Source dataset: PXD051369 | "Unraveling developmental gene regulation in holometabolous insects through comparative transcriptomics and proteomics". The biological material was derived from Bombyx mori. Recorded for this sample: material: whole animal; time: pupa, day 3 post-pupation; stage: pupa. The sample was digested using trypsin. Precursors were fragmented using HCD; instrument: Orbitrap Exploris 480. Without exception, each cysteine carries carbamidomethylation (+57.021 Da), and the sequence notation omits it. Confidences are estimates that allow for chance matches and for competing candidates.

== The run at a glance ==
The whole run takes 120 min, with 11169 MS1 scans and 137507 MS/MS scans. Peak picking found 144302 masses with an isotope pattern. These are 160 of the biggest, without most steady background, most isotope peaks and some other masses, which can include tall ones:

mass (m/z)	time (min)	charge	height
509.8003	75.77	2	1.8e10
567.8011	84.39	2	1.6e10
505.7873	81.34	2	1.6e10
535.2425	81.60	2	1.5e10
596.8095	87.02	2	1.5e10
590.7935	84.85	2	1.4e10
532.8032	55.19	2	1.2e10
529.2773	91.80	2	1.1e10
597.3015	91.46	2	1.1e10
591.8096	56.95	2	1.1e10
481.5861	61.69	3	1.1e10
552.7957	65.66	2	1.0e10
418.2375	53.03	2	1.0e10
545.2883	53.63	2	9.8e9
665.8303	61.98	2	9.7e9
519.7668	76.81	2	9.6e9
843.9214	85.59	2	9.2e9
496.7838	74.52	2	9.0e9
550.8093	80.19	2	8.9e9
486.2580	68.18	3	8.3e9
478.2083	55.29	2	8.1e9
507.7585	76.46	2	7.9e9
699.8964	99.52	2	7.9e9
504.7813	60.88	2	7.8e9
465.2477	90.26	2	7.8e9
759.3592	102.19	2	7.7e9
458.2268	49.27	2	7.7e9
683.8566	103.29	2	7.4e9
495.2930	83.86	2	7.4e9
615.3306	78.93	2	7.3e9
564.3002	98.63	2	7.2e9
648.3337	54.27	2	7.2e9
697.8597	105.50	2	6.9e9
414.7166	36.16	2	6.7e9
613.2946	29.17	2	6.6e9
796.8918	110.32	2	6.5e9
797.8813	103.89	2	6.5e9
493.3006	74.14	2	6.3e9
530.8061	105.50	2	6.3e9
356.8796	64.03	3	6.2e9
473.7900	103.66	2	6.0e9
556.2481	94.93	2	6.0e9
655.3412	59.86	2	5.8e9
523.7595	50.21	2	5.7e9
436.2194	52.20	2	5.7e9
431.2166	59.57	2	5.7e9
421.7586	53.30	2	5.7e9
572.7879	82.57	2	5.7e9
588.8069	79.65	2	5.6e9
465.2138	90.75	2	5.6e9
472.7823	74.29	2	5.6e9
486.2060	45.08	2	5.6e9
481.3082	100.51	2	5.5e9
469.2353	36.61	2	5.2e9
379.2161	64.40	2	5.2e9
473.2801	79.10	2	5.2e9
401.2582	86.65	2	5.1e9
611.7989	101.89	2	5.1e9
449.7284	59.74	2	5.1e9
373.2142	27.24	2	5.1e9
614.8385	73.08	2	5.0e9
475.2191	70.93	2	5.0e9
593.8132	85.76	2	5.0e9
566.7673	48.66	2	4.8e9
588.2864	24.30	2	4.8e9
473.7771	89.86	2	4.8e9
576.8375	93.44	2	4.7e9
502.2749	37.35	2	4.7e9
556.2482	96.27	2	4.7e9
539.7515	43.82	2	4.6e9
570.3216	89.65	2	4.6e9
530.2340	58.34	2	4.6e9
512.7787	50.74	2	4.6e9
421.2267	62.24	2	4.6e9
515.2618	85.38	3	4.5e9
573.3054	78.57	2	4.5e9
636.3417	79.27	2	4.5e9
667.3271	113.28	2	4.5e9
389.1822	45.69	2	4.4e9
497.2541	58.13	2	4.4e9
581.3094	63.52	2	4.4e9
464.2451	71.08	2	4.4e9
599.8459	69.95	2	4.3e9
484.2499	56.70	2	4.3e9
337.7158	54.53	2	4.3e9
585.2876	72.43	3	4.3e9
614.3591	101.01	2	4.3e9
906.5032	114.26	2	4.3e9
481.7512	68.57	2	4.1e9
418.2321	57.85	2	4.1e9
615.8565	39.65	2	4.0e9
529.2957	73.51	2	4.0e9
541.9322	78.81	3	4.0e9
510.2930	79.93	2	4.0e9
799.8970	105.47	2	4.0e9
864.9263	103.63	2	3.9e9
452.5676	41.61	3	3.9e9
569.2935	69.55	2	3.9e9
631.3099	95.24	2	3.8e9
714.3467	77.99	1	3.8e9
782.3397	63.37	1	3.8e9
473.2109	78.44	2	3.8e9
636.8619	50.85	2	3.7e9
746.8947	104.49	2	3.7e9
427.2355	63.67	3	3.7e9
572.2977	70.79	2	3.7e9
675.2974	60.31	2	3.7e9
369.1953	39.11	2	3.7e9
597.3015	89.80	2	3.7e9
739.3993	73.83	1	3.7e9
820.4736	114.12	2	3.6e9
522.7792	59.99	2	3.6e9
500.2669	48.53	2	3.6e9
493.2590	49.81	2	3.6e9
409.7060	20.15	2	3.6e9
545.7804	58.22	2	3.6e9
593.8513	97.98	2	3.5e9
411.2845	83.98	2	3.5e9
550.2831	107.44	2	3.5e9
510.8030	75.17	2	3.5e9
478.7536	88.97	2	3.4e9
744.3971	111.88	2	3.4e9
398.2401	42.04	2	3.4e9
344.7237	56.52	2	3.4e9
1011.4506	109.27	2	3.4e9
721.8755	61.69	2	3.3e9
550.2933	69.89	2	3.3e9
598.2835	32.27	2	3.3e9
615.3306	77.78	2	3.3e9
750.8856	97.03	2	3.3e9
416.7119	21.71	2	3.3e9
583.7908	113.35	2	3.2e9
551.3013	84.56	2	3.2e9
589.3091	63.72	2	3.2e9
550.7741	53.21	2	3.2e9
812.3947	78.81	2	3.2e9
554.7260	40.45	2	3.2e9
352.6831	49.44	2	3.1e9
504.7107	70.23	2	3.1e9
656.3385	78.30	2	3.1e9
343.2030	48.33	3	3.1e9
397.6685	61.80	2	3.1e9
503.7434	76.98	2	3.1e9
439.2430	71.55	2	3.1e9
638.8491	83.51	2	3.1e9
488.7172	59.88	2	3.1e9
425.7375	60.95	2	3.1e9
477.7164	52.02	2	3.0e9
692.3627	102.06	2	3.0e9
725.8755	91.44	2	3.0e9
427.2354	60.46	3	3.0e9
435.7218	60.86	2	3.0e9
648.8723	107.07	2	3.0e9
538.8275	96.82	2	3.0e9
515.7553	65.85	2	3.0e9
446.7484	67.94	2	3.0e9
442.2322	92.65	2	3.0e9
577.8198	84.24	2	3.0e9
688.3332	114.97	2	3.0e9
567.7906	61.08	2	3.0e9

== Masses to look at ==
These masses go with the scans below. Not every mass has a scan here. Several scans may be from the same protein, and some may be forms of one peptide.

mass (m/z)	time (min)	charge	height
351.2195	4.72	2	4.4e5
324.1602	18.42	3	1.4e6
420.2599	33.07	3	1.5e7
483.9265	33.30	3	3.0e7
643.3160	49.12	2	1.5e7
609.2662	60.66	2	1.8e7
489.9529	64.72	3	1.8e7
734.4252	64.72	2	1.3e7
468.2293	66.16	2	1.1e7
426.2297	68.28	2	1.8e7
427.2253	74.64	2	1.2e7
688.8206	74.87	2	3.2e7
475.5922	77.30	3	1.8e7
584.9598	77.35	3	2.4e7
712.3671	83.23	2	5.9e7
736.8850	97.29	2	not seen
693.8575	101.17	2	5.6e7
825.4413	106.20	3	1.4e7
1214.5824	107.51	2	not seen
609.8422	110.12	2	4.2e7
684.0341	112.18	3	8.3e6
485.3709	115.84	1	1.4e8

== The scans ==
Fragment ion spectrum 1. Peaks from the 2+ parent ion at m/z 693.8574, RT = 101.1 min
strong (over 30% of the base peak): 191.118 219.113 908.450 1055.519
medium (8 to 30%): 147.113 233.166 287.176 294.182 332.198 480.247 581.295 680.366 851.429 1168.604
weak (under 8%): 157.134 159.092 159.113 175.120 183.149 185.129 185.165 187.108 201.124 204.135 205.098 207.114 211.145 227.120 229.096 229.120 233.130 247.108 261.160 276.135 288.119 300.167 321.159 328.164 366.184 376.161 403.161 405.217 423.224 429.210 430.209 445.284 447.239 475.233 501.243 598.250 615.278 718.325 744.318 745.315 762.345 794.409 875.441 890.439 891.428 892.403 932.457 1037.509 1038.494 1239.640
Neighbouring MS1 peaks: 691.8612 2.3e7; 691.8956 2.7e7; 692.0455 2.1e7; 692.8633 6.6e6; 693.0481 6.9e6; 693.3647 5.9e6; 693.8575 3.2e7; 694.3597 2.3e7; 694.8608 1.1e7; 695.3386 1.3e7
Peak assignments:
y1: 147.11
y2: 294.18
y3: 423.22
y4: 480.25
y5: 581.30
y6: 680.37
y7: 794.41
y8: 851.43
y9: 908.45
y10: 1055.52
y11: 1168.60
y12: 1239.64
b2: 219.11
b3: 332.20
y3-H2O: 405.22
y9-NH3: 891.43
y10-H2O: 1037.51
y10-NH3: 1038.49
b9-NH3: 890.44
a2: 191.12
AL-CO internal: 157.13
AL internal: 185.13
VT internal: 201.12
FG internal: 205.10
GGN internal: 229.10
LF-CO internal: 233.17
LF internal: 261.16
TGE internal: 288.12
GGNV internal: 328.16
FGGN internal: 376.16
Sequence: FALFGGNVTGEFK
Confidence in the match: 99%
Other candidates: nothing close
Source protein: Bm44 (Bm44, Q75RW2)

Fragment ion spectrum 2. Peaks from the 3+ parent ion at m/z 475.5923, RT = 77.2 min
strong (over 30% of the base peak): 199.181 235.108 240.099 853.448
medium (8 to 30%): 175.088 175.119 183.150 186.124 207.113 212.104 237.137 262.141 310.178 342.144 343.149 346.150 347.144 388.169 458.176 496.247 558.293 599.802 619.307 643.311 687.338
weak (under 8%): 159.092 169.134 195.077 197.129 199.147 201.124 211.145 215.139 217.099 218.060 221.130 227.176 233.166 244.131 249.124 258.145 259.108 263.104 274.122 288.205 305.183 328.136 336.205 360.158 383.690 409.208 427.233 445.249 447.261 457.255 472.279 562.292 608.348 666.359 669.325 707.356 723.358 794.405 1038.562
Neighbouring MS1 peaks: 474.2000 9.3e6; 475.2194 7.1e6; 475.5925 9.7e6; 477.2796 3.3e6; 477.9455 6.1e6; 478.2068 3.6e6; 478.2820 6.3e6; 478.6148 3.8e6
Peak assignments:
y2: 262.14
y3: 409.21
y4: 496.25
y5: 643.31
y7: 853.45
y7++: 427.23
y9: 1038.56
y10++: 599.80
b2: 227.18
y2-H2O: 244.13
a2: 199.18
PIFS internal: 445.25
Sequence: IICGKPIFSFDK
Confidence in the match: 99%
Other candidates: nothing close
Source protein: Peptidase S1 domain-containing protein (A0A8R1WIG0)

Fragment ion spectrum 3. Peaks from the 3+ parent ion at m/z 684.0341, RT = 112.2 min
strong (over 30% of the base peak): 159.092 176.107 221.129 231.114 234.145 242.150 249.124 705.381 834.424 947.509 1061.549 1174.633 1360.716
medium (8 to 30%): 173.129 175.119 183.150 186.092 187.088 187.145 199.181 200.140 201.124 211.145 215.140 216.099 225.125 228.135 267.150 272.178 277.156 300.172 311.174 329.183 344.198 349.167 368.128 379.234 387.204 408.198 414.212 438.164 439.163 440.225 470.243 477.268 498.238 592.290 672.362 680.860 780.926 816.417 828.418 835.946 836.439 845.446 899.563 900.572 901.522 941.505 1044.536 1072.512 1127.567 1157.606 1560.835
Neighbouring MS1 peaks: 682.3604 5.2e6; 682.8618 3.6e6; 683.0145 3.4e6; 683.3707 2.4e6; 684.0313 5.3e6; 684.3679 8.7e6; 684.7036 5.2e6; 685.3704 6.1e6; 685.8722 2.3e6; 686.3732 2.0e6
Peak assignments:
y2: 234.15
y4: 477.27
y5: 592.29
y6: 705.38
y7: 834.42
y8: 947.51
y9: 1061.55
y10: 1174.63
y11: 1360.72
y11++: 680.86
y13: 1560.84
y13++: 780.93
b2: 249.12
y7-H2O: 816.42
y10-NH3: 1157.61
y14-H2O++: 835.95
y14-NH3++: 836.44
b2-H2O: 231.11
b3-H2O: 344.20
a2: 221.13
SL-CO internal: 173.13
TL-CO internal: 187.15
LN-CO internal: 200.14
SL internal: 201.12
TL internal: 215.14
QS internal: 216.10
LN internal: 228.14
LQ internal: 242.15
LW-CO internal: 272.18
LW internal: 300.17
LQS-H2O internal: 311.17
LQS internal: 329.18
SLW internal: 387.20
WLN internal: 414.21
immonium W: 159.09
Sequence: FTLQSLWLNIELDKDSK
Confidence in the match: 99%
Other candidates: nothing close
Source protein: Peptidase S1 domain-containing protein (A0A8R1WIG0)

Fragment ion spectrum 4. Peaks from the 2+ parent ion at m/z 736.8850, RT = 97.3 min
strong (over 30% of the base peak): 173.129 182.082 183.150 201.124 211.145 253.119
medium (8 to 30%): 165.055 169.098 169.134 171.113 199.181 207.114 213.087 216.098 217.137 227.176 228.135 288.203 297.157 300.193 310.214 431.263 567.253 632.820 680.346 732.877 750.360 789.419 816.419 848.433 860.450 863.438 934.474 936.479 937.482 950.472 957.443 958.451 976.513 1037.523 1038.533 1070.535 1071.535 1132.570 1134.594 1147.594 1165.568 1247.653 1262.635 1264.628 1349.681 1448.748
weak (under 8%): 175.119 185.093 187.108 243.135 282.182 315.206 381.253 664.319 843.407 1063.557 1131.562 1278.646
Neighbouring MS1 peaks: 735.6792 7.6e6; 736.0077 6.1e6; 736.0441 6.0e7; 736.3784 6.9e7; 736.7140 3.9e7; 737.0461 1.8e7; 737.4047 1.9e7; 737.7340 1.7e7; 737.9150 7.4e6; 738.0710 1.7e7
Peak assignments:
y1: 175.12
y8: 860.45
y11: 1147.59
y12: 1262.64
y13++: 680.35
b2: 211.15
a2: 183.15
Sequence: IPDSTVEDLLTGGR
Confidence in the match: 90%
Other candidates: nothing close
Source protein: Peptidase S1 domain-containing protein (A0A8R1WIG0)
Probable second peptide in the scan: SINDHLYNLVTGGDYINAVK (3+), giving b2 201.12, y4 431.26, b5 567.25, b7 843.41, y9 936.48, b8 957.44, y10 1037.52, b9 1070.54

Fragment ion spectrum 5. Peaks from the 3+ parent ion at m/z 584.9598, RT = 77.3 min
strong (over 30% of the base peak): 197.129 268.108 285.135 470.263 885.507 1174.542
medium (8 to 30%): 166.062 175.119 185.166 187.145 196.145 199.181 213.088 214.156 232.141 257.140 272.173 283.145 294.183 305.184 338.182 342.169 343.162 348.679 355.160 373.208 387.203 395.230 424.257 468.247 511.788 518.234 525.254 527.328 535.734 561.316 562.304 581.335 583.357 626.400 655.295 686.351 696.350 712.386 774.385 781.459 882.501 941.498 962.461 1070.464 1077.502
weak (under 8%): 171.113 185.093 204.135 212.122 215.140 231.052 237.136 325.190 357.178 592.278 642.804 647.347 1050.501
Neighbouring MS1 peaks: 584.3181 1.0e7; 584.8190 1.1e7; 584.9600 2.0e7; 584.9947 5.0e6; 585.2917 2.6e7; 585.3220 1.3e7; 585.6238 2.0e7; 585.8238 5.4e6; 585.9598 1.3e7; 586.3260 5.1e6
Peak assignments:
y2: 294.18
y3: 395.23
y5: 686.35
y7: 962.46
y9: 1174.54
b3-H2O: 325.19
b4-H2O: 424.26
b5-H2O: 561.32
b5-NH3: 562.30
b7-NH3: 774.39
b7-H2O++: 387.20
b9-NH3: 1050.50
b9-H2O++: 525.25
a2: 214.16
Sequence: QITVHPDFEYQTFK
Confidence in the match: 90%
Other candidates: nothing close
Source protein: Peptidase S1 domain-containing protein (A0A8R1WIG0)
Probable second peptide in the scan: DGLALTLSNDVHGNDGR (3+), giving y1 175.12, y2 232.14, b4 357.18, b5 470.26, y5 518.23, y6 655.30, y10 1070.46

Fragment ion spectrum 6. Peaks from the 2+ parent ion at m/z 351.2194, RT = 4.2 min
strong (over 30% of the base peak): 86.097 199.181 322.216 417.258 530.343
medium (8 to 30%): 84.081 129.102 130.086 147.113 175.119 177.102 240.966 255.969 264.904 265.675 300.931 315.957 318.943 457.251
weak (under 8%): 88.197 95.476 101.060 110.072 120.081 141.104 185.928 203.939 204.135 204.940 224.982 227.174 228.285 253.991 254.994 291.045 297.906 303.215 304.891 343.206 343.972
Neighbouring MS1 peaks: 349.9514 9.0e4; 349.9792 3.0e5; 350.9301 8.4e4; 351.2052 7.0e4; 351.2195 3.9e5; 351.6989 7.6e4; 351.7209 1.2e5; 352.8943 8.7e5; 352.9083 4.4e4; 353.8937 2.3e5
Peak assignments: no ion series assigned
Sequence: no reliable match

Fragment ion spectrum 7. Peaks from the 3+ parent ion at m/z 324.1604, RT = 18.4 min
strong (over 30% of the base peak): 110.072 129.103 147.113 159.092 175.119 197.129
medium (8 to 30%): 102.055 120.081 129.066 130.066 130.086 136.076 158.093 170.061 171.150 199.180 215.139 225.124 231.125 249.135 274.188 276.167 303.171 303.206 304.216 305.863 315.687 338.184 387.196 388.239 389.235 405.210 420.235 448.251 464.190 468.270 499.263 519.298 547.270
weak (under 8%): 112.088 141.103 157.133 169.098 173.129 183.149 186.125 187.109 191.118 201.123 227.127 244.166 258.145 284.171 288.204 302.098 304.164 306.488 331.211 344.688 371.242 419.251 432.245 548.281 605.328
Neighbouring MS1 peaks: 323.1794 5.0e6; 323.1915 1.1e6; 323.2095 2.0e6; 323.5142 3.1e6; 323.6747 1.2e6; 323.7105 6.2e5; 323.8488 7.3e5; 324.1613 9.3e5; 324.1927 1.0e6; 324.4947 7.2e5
Peak assignments:
y1: 175.12
y3: 331.21
y4: 468.27
y5: 605.33
y5++: 303.17
y1-NH3: 158.09
a2: 191.12
immonium H: 110.07
immonium R-NH3: 112.09
immonium F: 120.08
Sequence: AFM(ox)HHVGR
Confidence in the match: 95%
Other candidates: nothing close
Source protein: Bm44 (Bm44, Q75RW2)

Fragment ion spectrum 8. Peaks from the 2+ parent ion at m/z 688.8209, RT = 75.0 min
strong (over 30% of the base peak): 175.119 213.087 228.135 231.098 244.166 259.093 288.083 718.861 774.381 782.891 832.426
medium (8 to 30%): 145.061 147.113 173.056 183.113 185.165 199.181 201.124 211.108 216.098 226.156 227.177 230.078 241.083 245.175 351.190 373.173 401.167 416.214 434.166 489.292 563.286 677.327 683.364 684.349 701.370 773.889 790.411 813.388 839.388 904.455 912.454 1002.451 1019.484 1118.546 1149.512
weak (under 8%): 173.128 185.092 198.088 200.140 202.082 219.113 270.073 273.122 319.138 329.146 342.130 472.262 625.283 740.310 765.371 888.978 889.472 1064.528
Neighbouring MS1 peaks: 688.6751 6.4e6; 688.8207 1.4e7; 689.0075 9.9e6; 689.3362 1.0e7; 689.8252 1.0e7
Peak assignments:
y1: 147.11
y5: 625.28
y6: 740.31
y8: 1002.45
y9: 1149.51
b2: 228.14
y2-NH3: 201.12
b2-NH3: 211.11
a2: 200.14
Sequence: VQFYVDYEDAK
Confidence in the match: 90%
Other candidates: nothing close
Source protein: Peptidase S1 domain-containing protein (A0A8R1WIG0)

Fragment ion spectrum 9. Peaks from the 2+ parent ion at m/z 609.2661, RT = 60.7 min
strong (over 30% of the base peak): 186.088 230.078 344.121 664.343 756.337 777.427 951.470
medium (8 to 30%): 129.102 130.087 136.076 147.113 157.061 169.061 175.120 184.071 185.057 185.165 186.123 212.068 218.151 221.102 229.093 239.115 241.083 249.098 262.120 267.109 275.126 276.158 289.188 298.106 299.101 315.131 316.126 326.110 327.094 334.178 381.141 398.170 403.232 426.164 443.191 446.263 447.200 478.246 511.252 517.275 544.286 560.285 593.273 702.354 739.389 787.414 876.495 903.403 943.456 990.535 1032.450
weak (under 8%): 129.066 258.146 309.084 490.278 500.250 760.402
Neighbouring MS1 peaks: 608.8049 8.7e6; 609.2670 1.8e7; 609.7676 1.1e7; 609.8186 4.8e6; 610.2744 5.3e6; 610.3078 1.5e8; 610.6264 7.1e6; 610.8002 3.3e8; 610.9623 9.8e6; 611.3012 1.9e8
Peak assignments:
y1: 175.12
y4: 478.25
y5: 593.27
y6: 756.34
y7: 903.40
y8: 1032.45
b2: 186.09
b3: 315.13
b2-NH3: 169.06
b3-NH3: 298.11
immonium Y: 136.08
Sequence: GQEFYDAMTR
Confidence in the match: 99%
Other candidates: nothing close
Source protein: Bm44 (Bm44, Q75RW2)

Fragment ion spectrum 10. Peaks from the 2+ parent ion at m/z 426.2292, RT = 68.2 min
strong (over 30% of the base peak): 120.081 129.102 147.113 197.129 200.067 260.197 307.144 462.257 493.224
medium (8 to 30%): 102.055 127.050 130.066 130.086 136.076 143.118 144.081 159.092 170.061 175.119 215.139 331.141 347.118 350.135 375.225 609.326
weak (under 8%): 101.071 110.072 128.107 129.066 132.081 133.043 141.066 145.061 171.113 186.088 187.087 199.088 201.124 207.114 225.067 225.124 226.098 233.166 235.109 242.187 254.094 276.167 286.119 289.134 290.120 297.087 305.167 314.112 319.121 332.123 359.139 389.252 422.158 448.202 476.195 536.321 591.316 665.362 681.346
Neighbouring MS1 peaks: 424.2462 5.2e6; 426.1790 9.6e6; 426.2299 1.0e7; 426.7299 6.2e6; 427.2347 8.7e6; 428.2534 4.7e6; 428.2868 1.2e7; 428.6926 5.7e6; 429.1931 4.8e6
Peak assignments:
y1: 147.11
y2: 260.20
y3: 375.23
y4: 462.26
y5: 609.33
y5++: 305.17
y1-H2O: 129.10
y1-NH3: 130.09
y2-H2O: 242.19
y5-H2O: 591.32
b2-H2O: 225.12
a1: 102.06
a2: 215.14
FSD-H2O internal: 332.12
FSD internal: 350.14
immonium F: 120.08
Sequence: ELFSDLK
Confidence in the match: 99%
Other candidates: nothing close
Source protein: Bm44 (Bm44, Q75RW2)

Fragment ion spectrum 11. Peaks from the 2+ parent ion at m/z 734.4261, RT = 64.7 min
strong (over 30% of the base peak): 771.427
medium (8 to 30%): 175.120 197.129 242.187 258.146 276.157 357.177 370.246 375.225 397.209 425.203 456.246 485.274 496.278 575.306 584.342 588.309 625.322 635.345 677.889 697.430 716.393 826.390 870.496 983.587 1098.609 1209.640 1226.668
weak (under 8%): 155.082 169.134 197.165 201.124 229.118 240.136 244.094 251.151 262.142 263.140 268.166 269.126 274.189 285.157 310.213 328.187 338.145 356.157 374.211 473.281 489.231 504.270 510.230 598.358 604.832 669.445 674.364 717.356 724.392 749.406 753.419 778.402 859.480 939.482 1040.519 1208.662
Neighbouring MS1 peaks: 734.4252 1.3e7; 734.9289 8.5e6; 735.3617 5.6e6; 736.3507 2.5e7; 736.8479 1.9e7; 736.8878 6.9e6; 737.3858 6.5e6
Peak assignments:
y2: 276.16
y3: 375.23
y4: 504.27
y5: 575.31
y7: 771.43
y8: 870.50
y9: 983.59
y10: 1098.61
y11: 1226.67
y12++: 677.89
b2: 242.19
b3: 370.25
b4: 485.27
b5: 598.36
b6: 697.43
y2-H2O: 258.15
y7-H2O: 753.42
y11-H2O: 1208.66
y11-NH3: 1209.64
y11-H2O++: 604.83
VP-CO internal: 169.13
VP internal: 197.13
DL-CO internal: 201.12
DL internal: 229.12
QD internal: 244.09
PVA internal: 268.17
LVP internal: 310.21
DLV internal: 328.19
QDL internal: 357.18
PVAE internal: 397.21
QDLV internal: 456.25
PVAEV internal: 496.28
PVAEVE internal: 625.32
Sequence: LKQDLVPVAEVEK
Confidence in the match: 99%
Other candidates: nothing close
Source protein: Bm44 (Bm44, Q75RW2)

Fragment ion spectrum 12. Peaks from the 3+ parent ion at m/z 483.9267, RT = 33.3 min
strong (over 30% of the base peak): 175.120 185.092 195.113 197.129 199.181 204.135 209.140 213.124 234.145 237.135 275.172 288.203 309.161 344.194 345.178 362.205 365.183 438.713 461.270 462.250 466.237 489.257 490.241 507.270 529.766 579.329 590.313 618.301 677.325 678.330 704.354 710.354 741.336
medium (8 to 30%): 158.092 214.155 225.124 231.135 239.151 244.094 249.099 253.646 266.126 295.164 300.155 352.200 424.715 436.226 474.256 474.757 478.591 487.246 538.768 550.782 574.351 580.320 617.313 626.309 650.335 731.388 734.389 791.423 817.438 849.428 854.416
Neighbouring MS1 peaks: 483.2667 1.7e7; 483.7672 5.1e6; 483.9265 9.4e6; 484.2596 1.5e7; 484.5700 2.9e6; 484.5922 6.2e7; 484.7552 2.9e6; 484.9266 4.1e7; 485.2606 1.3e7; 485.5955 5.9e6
Peak assignments:
y2: 204.14
y3: 275.17
y6: 574.35
y7: 734.39
y8++: 436.23
y11++: 550.78
b2: 237.14
b6: 579.33
b8++: 438.71
b10++: 538.77
y8-NH3: 854.42
b10-H2O++: 529.77
a2: 209.14
GAH internal: 266.13
Sequence: HVITGAHCVTVAGK
Confidence in the match: 99%
Other candidates: nothing close
Source protein: Peptidase S1 domain-containing protein (A0A8R1WIG0)
Probable second peptide in the scan: QLQHQLNEVQSK (3+), giving y2 234.15, y3 362.21, y4 461.27, b4 507.27, y5 590.31

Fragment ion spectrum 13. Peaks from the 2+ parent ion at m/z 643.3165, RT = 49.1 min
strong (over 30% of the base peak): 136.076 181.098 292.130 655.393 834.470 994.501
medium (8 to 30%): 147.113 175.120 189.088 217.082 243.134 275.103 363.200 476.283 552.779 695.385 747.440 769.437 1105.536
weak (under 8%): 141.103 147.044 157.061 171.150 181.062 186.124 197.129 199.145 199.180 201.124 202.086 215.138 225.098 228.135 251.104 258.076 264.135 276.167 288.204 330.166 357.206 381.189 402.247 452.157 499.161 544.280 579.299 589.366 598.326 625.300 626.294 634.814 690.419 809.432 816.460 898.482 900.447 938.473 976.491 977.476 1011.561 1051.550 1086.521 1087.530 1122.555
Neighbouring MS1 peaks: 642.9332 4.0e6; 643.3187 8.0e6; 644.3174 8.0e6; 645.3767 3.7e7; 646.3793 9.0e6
Peak assignments:
y1: 175.12
y2: 276.17
y3: 363.20
y4: 476.28
y5: 589.37
y6: 690.42
y7: 747.44
y8: 834.47
y9: 994.50
y10: 1122.56
b2: 292.13
b3: 452.16
y8-H2O: 816.46
y9-H2O: 976.49
y9-NH3: 977.48
y10-NH3: 1105.54
y10-H2O++: 552.78
b2-NH3: 275.10
a2: 264.14
ST internal: 189.09
TL-H2O internal: 197.13
IS internal: 201.12
TL internal: 215.14
immonium Y: 136.08
Sequence: YQCSGTLISTR
Confidence in the match: 99%
Other candidates: nothing close
Source protein: Peptidase S1 domain-containing protein (A0A8R1WIG0)

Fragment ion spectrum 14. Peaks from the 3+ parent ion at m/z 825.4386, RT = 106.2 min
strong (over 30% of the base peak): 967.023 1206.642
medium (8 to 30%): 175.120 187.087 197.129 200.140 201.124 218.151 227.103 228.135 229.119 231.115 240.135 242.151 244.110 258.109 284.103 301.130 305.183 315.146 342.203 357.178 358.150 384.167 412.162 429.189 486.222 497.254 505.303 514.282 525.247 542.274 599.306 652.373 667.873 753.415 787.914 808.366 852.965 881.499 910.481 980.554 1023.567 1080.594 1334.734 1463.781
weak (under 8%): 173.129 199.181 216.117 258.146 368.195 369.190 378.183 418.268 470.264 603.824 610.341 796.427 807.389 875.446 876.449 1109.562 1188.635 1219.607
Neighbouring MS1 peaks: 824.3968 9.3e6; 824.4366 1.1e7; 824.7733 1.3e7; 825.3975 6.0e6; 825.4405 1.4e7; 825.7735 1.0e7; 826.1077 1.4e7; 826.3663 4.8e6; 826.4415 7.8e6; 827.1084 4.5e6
Peak assignments:
y2: 218.15
y3: 305.18
y4: 418.27
y5: 505.30
y6: 652.37
y7: 753.42
y9: 980.55
y11: 1206.64
y11++: 603.82
y12: 1334.73
y12++: 667.87
y13: 1463.78
y14++: 796.43
y15++: 852.97
y16++: 910.48
y17++: 967.02
y18++: 1023.57
y19++: 1080.59
b3: 315.15
b4: 429.19
b5: 542.27
y2-H2O: 200.14
y2-NH3: 201.12
y11-H2O: 1188.64
y14-NH3++: 787.91
b4-NH3: 412.16
b5-NH3: 525.25
a5: 514.28
PE internal: 227.10
NL internal: 228.14
LD internal: 229.12
EK-H2O internal: 240.14
LQ internal: 242.15
GW internal: 244.11
QE internal: 258.11
EK internal: 258.15
WN internal: 301.13
LLD internal: 342.20
DLQ internal: 357.18
GWN internal: 358.15
LDLQ internal: 470.26
DLQE internal: 486.22
Sequence: AGWNLLDLQEKPEVQTFSISAK
Confidence in the match: 99%
Other candidates: nothing close
Source protein: Peptidase S1 domain-containing protein (A0A8R1WIG0)

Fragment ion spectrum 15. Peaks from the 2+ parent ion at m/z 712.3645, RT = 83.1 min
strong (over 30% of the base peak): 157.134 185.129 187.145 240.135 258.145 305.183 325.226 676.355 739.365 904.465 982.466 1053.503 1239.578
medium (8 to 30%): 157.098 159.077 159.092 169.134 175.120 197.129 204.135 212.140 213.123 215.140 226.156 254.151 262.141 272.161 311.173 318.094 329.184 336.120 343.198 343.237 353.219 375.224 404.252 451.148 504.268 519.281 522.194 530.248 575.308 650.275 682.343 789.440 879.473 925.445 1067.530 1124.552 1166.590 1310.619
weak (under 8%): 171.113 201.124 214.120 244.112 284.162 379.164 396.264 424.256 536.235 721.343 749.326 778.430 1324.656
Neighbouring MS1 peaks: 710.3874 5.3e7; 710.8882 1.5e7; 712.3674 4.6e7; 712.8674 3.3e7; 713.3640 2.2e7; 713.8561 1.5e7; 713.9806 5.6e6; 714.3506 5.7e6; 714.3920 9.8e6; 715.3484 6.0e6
Peak assignments:
y2: 204.14
y3: 305.18
y4: 404.25
y5: 519.28
y6: 682.34
y7: 739.37
y8: 925.45
y9: 982.47
y10: 1053.50
y11: 1166.59
y13: 1324.66
b2: 157.10
b3: 258.15
b3-H2O: 240.14
b4-H2O: 353.22
b5-H2O: 424.26
GT internal: 159.08
TI-CO internal: 187.15
TI-H2O internal: 197.13
VT internal: 201.12
TI internal: 215.14
GTI-H2O internal: 254.15
GTI internal: 272.16
GYD internal: 336.12
GTIA internal: 343.20
immonium W: 159.09
Sequence: VGTIAGWGYDVTGK
Confidence in the match: 99%
Other candidates: nothing close
Source protein: Peptidase S1 domain-containing protein (A0A8R1WIG0)
Probable second peptide in the scan: LADGYDLTAELDK (2+), giving b2 185.13, y2 262.14, y3 375.22, y4 504.27, y5 575.31, y6 676.36, y7 789.44, y8 904.47, y9 1067.53, y10 1124.55, y11 1239.58, y12 1310.62

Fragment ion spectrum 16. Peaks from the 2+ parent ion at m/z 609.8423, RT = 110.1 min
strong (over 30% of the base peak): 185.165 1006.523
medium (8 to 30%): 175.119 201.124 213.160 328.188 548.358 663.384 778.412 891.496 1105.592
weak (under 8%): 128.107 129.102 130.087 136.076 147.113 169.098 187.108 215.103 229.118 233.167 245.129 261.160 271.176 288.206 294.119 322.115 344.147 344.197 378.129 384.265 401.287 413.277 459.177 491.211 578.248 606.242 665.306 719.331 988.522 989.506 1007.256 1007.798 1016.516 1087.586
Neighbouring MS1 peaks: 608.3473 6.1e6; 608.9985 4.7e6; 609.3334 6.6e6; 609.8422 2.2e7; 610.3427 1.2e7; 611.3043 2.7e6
Peak assignments:
y1: 175.12
y2: 288.21
y3: 401.29
y4: 548.36
y5: 663.38
y6: 778.41
y7: 891.50
y8: 1006.52
y9: 1105.59
b2: 213.16
b3: 328.19
y2-NH3: 271.18
y3-NH3: 384.27
y8-NH3: 989.51
y9-H2O: 1087.59
a2: 185.17
VD-CO internal: 187.11
DI-CO internal: 201.12
VD internal: 215.10
DI internal: 229.12
FI-CO internal: 233.17
FI internal: 261.16
DID internal: 344.15
DDF internal: 378.13
IDDF internal: 491.21
Sequence: IVDIDDFILR
Confidence in the match: 99%
Other candidates: nothing close
Source protein: Peptidase S1 domain-containing protein (A0A8R1WIG0)

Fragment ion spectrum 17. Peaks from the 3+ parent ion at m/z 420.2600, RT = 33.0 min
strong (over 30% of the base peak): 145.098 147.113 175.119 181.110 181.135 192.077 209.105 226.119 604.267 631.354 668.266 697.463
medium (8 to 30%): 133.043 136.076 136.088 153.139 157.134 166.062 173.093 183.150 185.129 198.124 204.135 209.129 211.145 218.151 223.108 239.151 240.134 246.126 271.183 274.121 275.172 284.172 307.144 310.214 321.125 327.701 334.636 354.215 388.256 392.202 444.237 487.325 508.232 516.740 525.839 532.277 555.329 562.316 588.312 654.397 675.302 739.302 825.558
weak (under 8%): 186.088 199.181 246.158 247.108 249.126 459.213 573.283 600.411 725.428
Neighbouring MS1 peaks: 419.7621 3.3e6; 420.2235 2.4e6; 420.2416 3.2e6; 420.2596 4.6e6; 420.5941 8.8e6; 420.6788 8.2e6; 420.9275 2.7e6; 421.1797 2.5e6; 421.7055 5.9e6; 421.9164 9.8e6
Peak assignments:
y1: 147.11
y2: 218.15
y3: 275.17
y4: 388.26
y5: 487.33
y6: 600.41
y7: 697.46
y8: 825.56
y10++: 525.84
b2: 209.11
b5: 562.32
a2: 181.11
PLV internal: 310.21
PQK internal: 354.22
Sequence: AHPQKPLVIGAK
Confidence in the match: 99%
Other candidates: nothing close
Source protein: Peptidase S1 domain-containing protein (A0A8R1WIG0)

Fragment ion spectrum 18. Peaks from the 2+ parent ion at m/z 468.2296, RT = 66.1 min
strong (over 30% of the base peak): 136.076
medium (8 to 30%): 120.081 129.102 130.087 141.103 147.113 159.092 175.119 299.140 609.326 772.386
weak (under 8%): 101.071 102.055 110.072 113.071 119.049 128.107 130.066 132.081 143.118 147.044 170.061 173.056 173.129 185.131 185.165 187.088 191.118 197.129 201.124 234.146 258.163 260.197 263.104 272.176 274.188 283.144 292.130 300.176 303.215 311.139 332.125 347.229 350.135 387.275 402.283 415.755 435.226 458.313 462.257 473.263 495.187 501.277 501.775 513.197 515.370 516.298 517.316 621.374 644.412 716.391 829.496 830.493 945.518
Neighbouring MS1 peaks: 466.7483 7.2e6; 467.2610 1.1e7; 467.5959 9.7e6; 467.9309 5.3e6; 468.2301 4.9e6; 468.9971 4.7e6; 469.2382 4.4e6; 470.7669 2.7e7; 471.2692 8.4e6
Peak assignments:
y1: 147.11
y2: 260.20
y3: 347.23
y4: 462.26
y5: 609.33
y6: 772.39
y1-H2O: 129.10
y1-NH3: 130.09
a2: 299.14
SI-CO internal: 173.13
SI internal: 201.12
FD internal: 263.10
YF-CO internal: 283.14
YF internal: 311.14
FDS-H2O internal: 332.13
FDS internal: 350.14
YFDS internal: 513.20
immonium F: 120.08
immonium Y: 136.08
Sequence: YYFDSIK
Confidence in the match: 99%
Other candidates: nothing close
Source protein: Bm44 (Bm44, Q75RW2)

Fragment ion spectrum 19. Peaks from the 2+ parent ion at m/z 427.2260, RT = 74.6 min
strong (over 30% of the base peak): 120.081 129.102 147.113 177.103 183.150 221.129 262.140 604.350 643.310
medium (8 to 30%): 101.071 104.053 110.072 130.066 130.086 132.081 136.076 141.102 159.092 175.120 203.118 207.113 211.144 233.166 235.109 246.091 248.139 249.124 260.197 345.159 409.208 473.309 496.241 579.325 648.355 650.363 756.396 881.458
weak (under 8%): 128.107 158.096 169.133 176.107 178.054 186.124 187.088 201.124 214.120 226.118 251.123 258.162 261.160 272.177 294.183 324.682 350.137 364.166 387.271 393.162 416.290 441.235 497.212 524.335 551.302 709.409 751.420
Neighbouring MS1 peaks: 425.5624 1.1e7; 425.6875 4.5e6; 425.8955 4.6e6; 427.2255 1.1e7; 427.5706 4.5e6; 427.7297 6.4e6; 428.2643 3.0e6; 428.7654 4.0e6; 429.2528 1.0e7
Relative to scan 2, this peptide measures about 571.32 Da lighter. The peaks in common include that scan's y2, y3, y4 and y5.
Peak assignments:
y1: 147.11
y2: 262.14
y3: 409.21
y4: 496.24
y5: 643.31
y6: 756.40
b2: 211.14
y1-H2O: 129.10
y1-NH3: 130.09
a2: 183.15
SFD internal: 350.14
immonium F: 120.08
Sequence: PIFSFDK
Confidence in the match: 99%
Other candidates: nothing close
Source protein: Peptidase S1 domain-containing protein (A0A8R1WIG0)

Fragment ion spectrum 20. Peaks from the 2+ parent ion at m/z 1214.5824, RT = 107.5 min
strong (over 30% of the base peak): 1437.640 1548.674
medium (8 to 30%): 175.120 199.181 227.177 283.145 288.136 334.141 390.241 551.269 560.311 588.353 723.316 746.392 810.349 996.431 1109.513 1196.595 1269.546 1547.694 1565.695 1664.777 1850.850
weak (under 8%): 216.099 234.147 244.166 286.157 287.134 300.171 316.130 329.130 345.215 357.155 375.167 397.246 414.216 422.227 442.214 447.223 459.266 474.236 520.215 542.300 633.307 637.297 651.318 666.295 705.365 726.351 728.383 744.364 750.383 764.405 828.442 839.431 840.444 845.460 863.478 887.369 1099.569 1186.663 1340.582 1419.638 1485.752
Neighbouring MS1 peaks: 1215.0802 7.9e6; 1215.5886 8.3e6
Peak assignments:
y2: 234.15
y4: 422.23
y5: 551.27
y6: 666.30
y7: 723.32
y8: 810.35
y9: 996.43
y10: 1109.51
y11: 1269.55
y12: 1340.58
y13: 1437.64
y14: 1565.70
y15: 1664.78
y16: 1850.85
b2: 227.18
b3: 390.24
b6: 764.41
b7: 863.48
y13-H2O: 1419.64
y14-H2O: 1547.69
y14-NH3: 1548.67
b4-H2O: 459.27
b5-H2O: 560.31
b6-H2O: 746.39
b7-H2O: 845.46
a2: 199.18
WV internal: 286.16
TW internal: 288.14
IW internal: 300.17
PAC internal: 329.13
STW-H2O internal: 357.16
STW internal: 375.17
WVQ internal: 414.22
PACI internal: 442.21
STWV internal: 474.24
Sequence: LIYSTWVQPACIWSGDESTSK
Confidence in the match: 99%
Other candidates: nothing close
Source protein: Peptidase S1 domain-containing protein (A0A8R1WIG0)

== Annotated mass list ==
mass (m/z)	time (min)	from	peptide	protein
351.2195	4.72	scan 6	unknown	-
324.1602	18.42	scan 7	AFM(ox)HHVGR	Bm44
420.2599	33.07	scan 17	AHPQKPLVIGAK	Peptidase S1 domain-containing protein (A0A8R1WIG0)
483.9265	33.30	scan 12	HVITGAHCVTVAGK	Peptidase S1 domain-containing protein (A0A8R1WIG0)
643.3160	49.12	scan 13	YQCSGTLISTR	Peptidase S1 domain-containing protein (A0A8R1WIG0)
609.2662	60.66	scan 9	GQEFYDAMTR	Bm44
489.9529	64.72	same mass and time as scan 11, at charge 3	LKQDLVPVAEVEK	Bm44
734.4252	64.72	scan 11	LKQDLVPVAEVEK	Bm44
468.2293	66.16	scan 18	YYFDSIK	Bm44
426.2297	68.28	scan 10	ELFSDLK	Bm44
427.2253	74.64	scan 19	PIFSFDK	Peptidase S1 domain-containing protein (A0A8R1WIG0)
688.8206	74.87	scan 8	VQFYVDYEDAK	Peptidase S1 domain-containing protein (A0A8R1WIG0)
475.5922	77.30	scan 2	IICGKPIFSFDK	Peptidase S1 domain-containing protein (A0A8R1WIG0)
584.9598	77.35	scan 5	QITVHPDFEYQTFK	Peptidase S1 domain-containing protein (A0A8R1WIG0)
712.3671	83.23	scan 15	VGTIAGWGYDVTGK	Peptidase S1 domain-containing protein (A0A8R1WIG0)
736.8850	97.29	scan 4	IPDSTVEDLLTGGR	Peptidase S1 domain-containing protein (A0A8R1WIG0)
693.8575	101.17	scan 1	FALFGGNVTGEFK	Bm44
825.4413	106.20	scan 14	AGWNLLDLQEKPEVQTFSISAK	Peptidase S1 domain-containing protein (A0A8R1WIG0)
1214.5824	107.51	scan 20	LIYSTWVQPACIWSGDESTSK	Peptidase S1 domain-containing protein (A0A8R1WIG0)
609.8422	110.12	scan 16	IVDIDDFILR	Peptidase S1 domain-containing protein (A0A8R1WIG0)
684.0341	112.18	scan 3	FTLQSLWLNIELDKDSK	Peptidase S1 domain-containing protein (A0A8R1WIG0)
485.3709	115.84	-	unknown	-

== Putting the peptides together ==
- Scans 1, 7, 9, 10, 11 and 18: 6 peptides of Bm44 (Bm44, Q75RW2). These scans cover residues 42-48, 136-143, 223-232, 254-266, 306-318 and 326-332 of its 341 residues.
- Scans 2, 3, 4, 5, 8, 12, 13, 14, 15, 16, 17, 19 and 20: 13 peptides of Peptidase S1 domain-containing protein (A0A8R1WIG0). These scans cover residues 54-70, 104-114, 128-139, 190-203, 227-238, 265-335 and 347-381 of its 485 residues.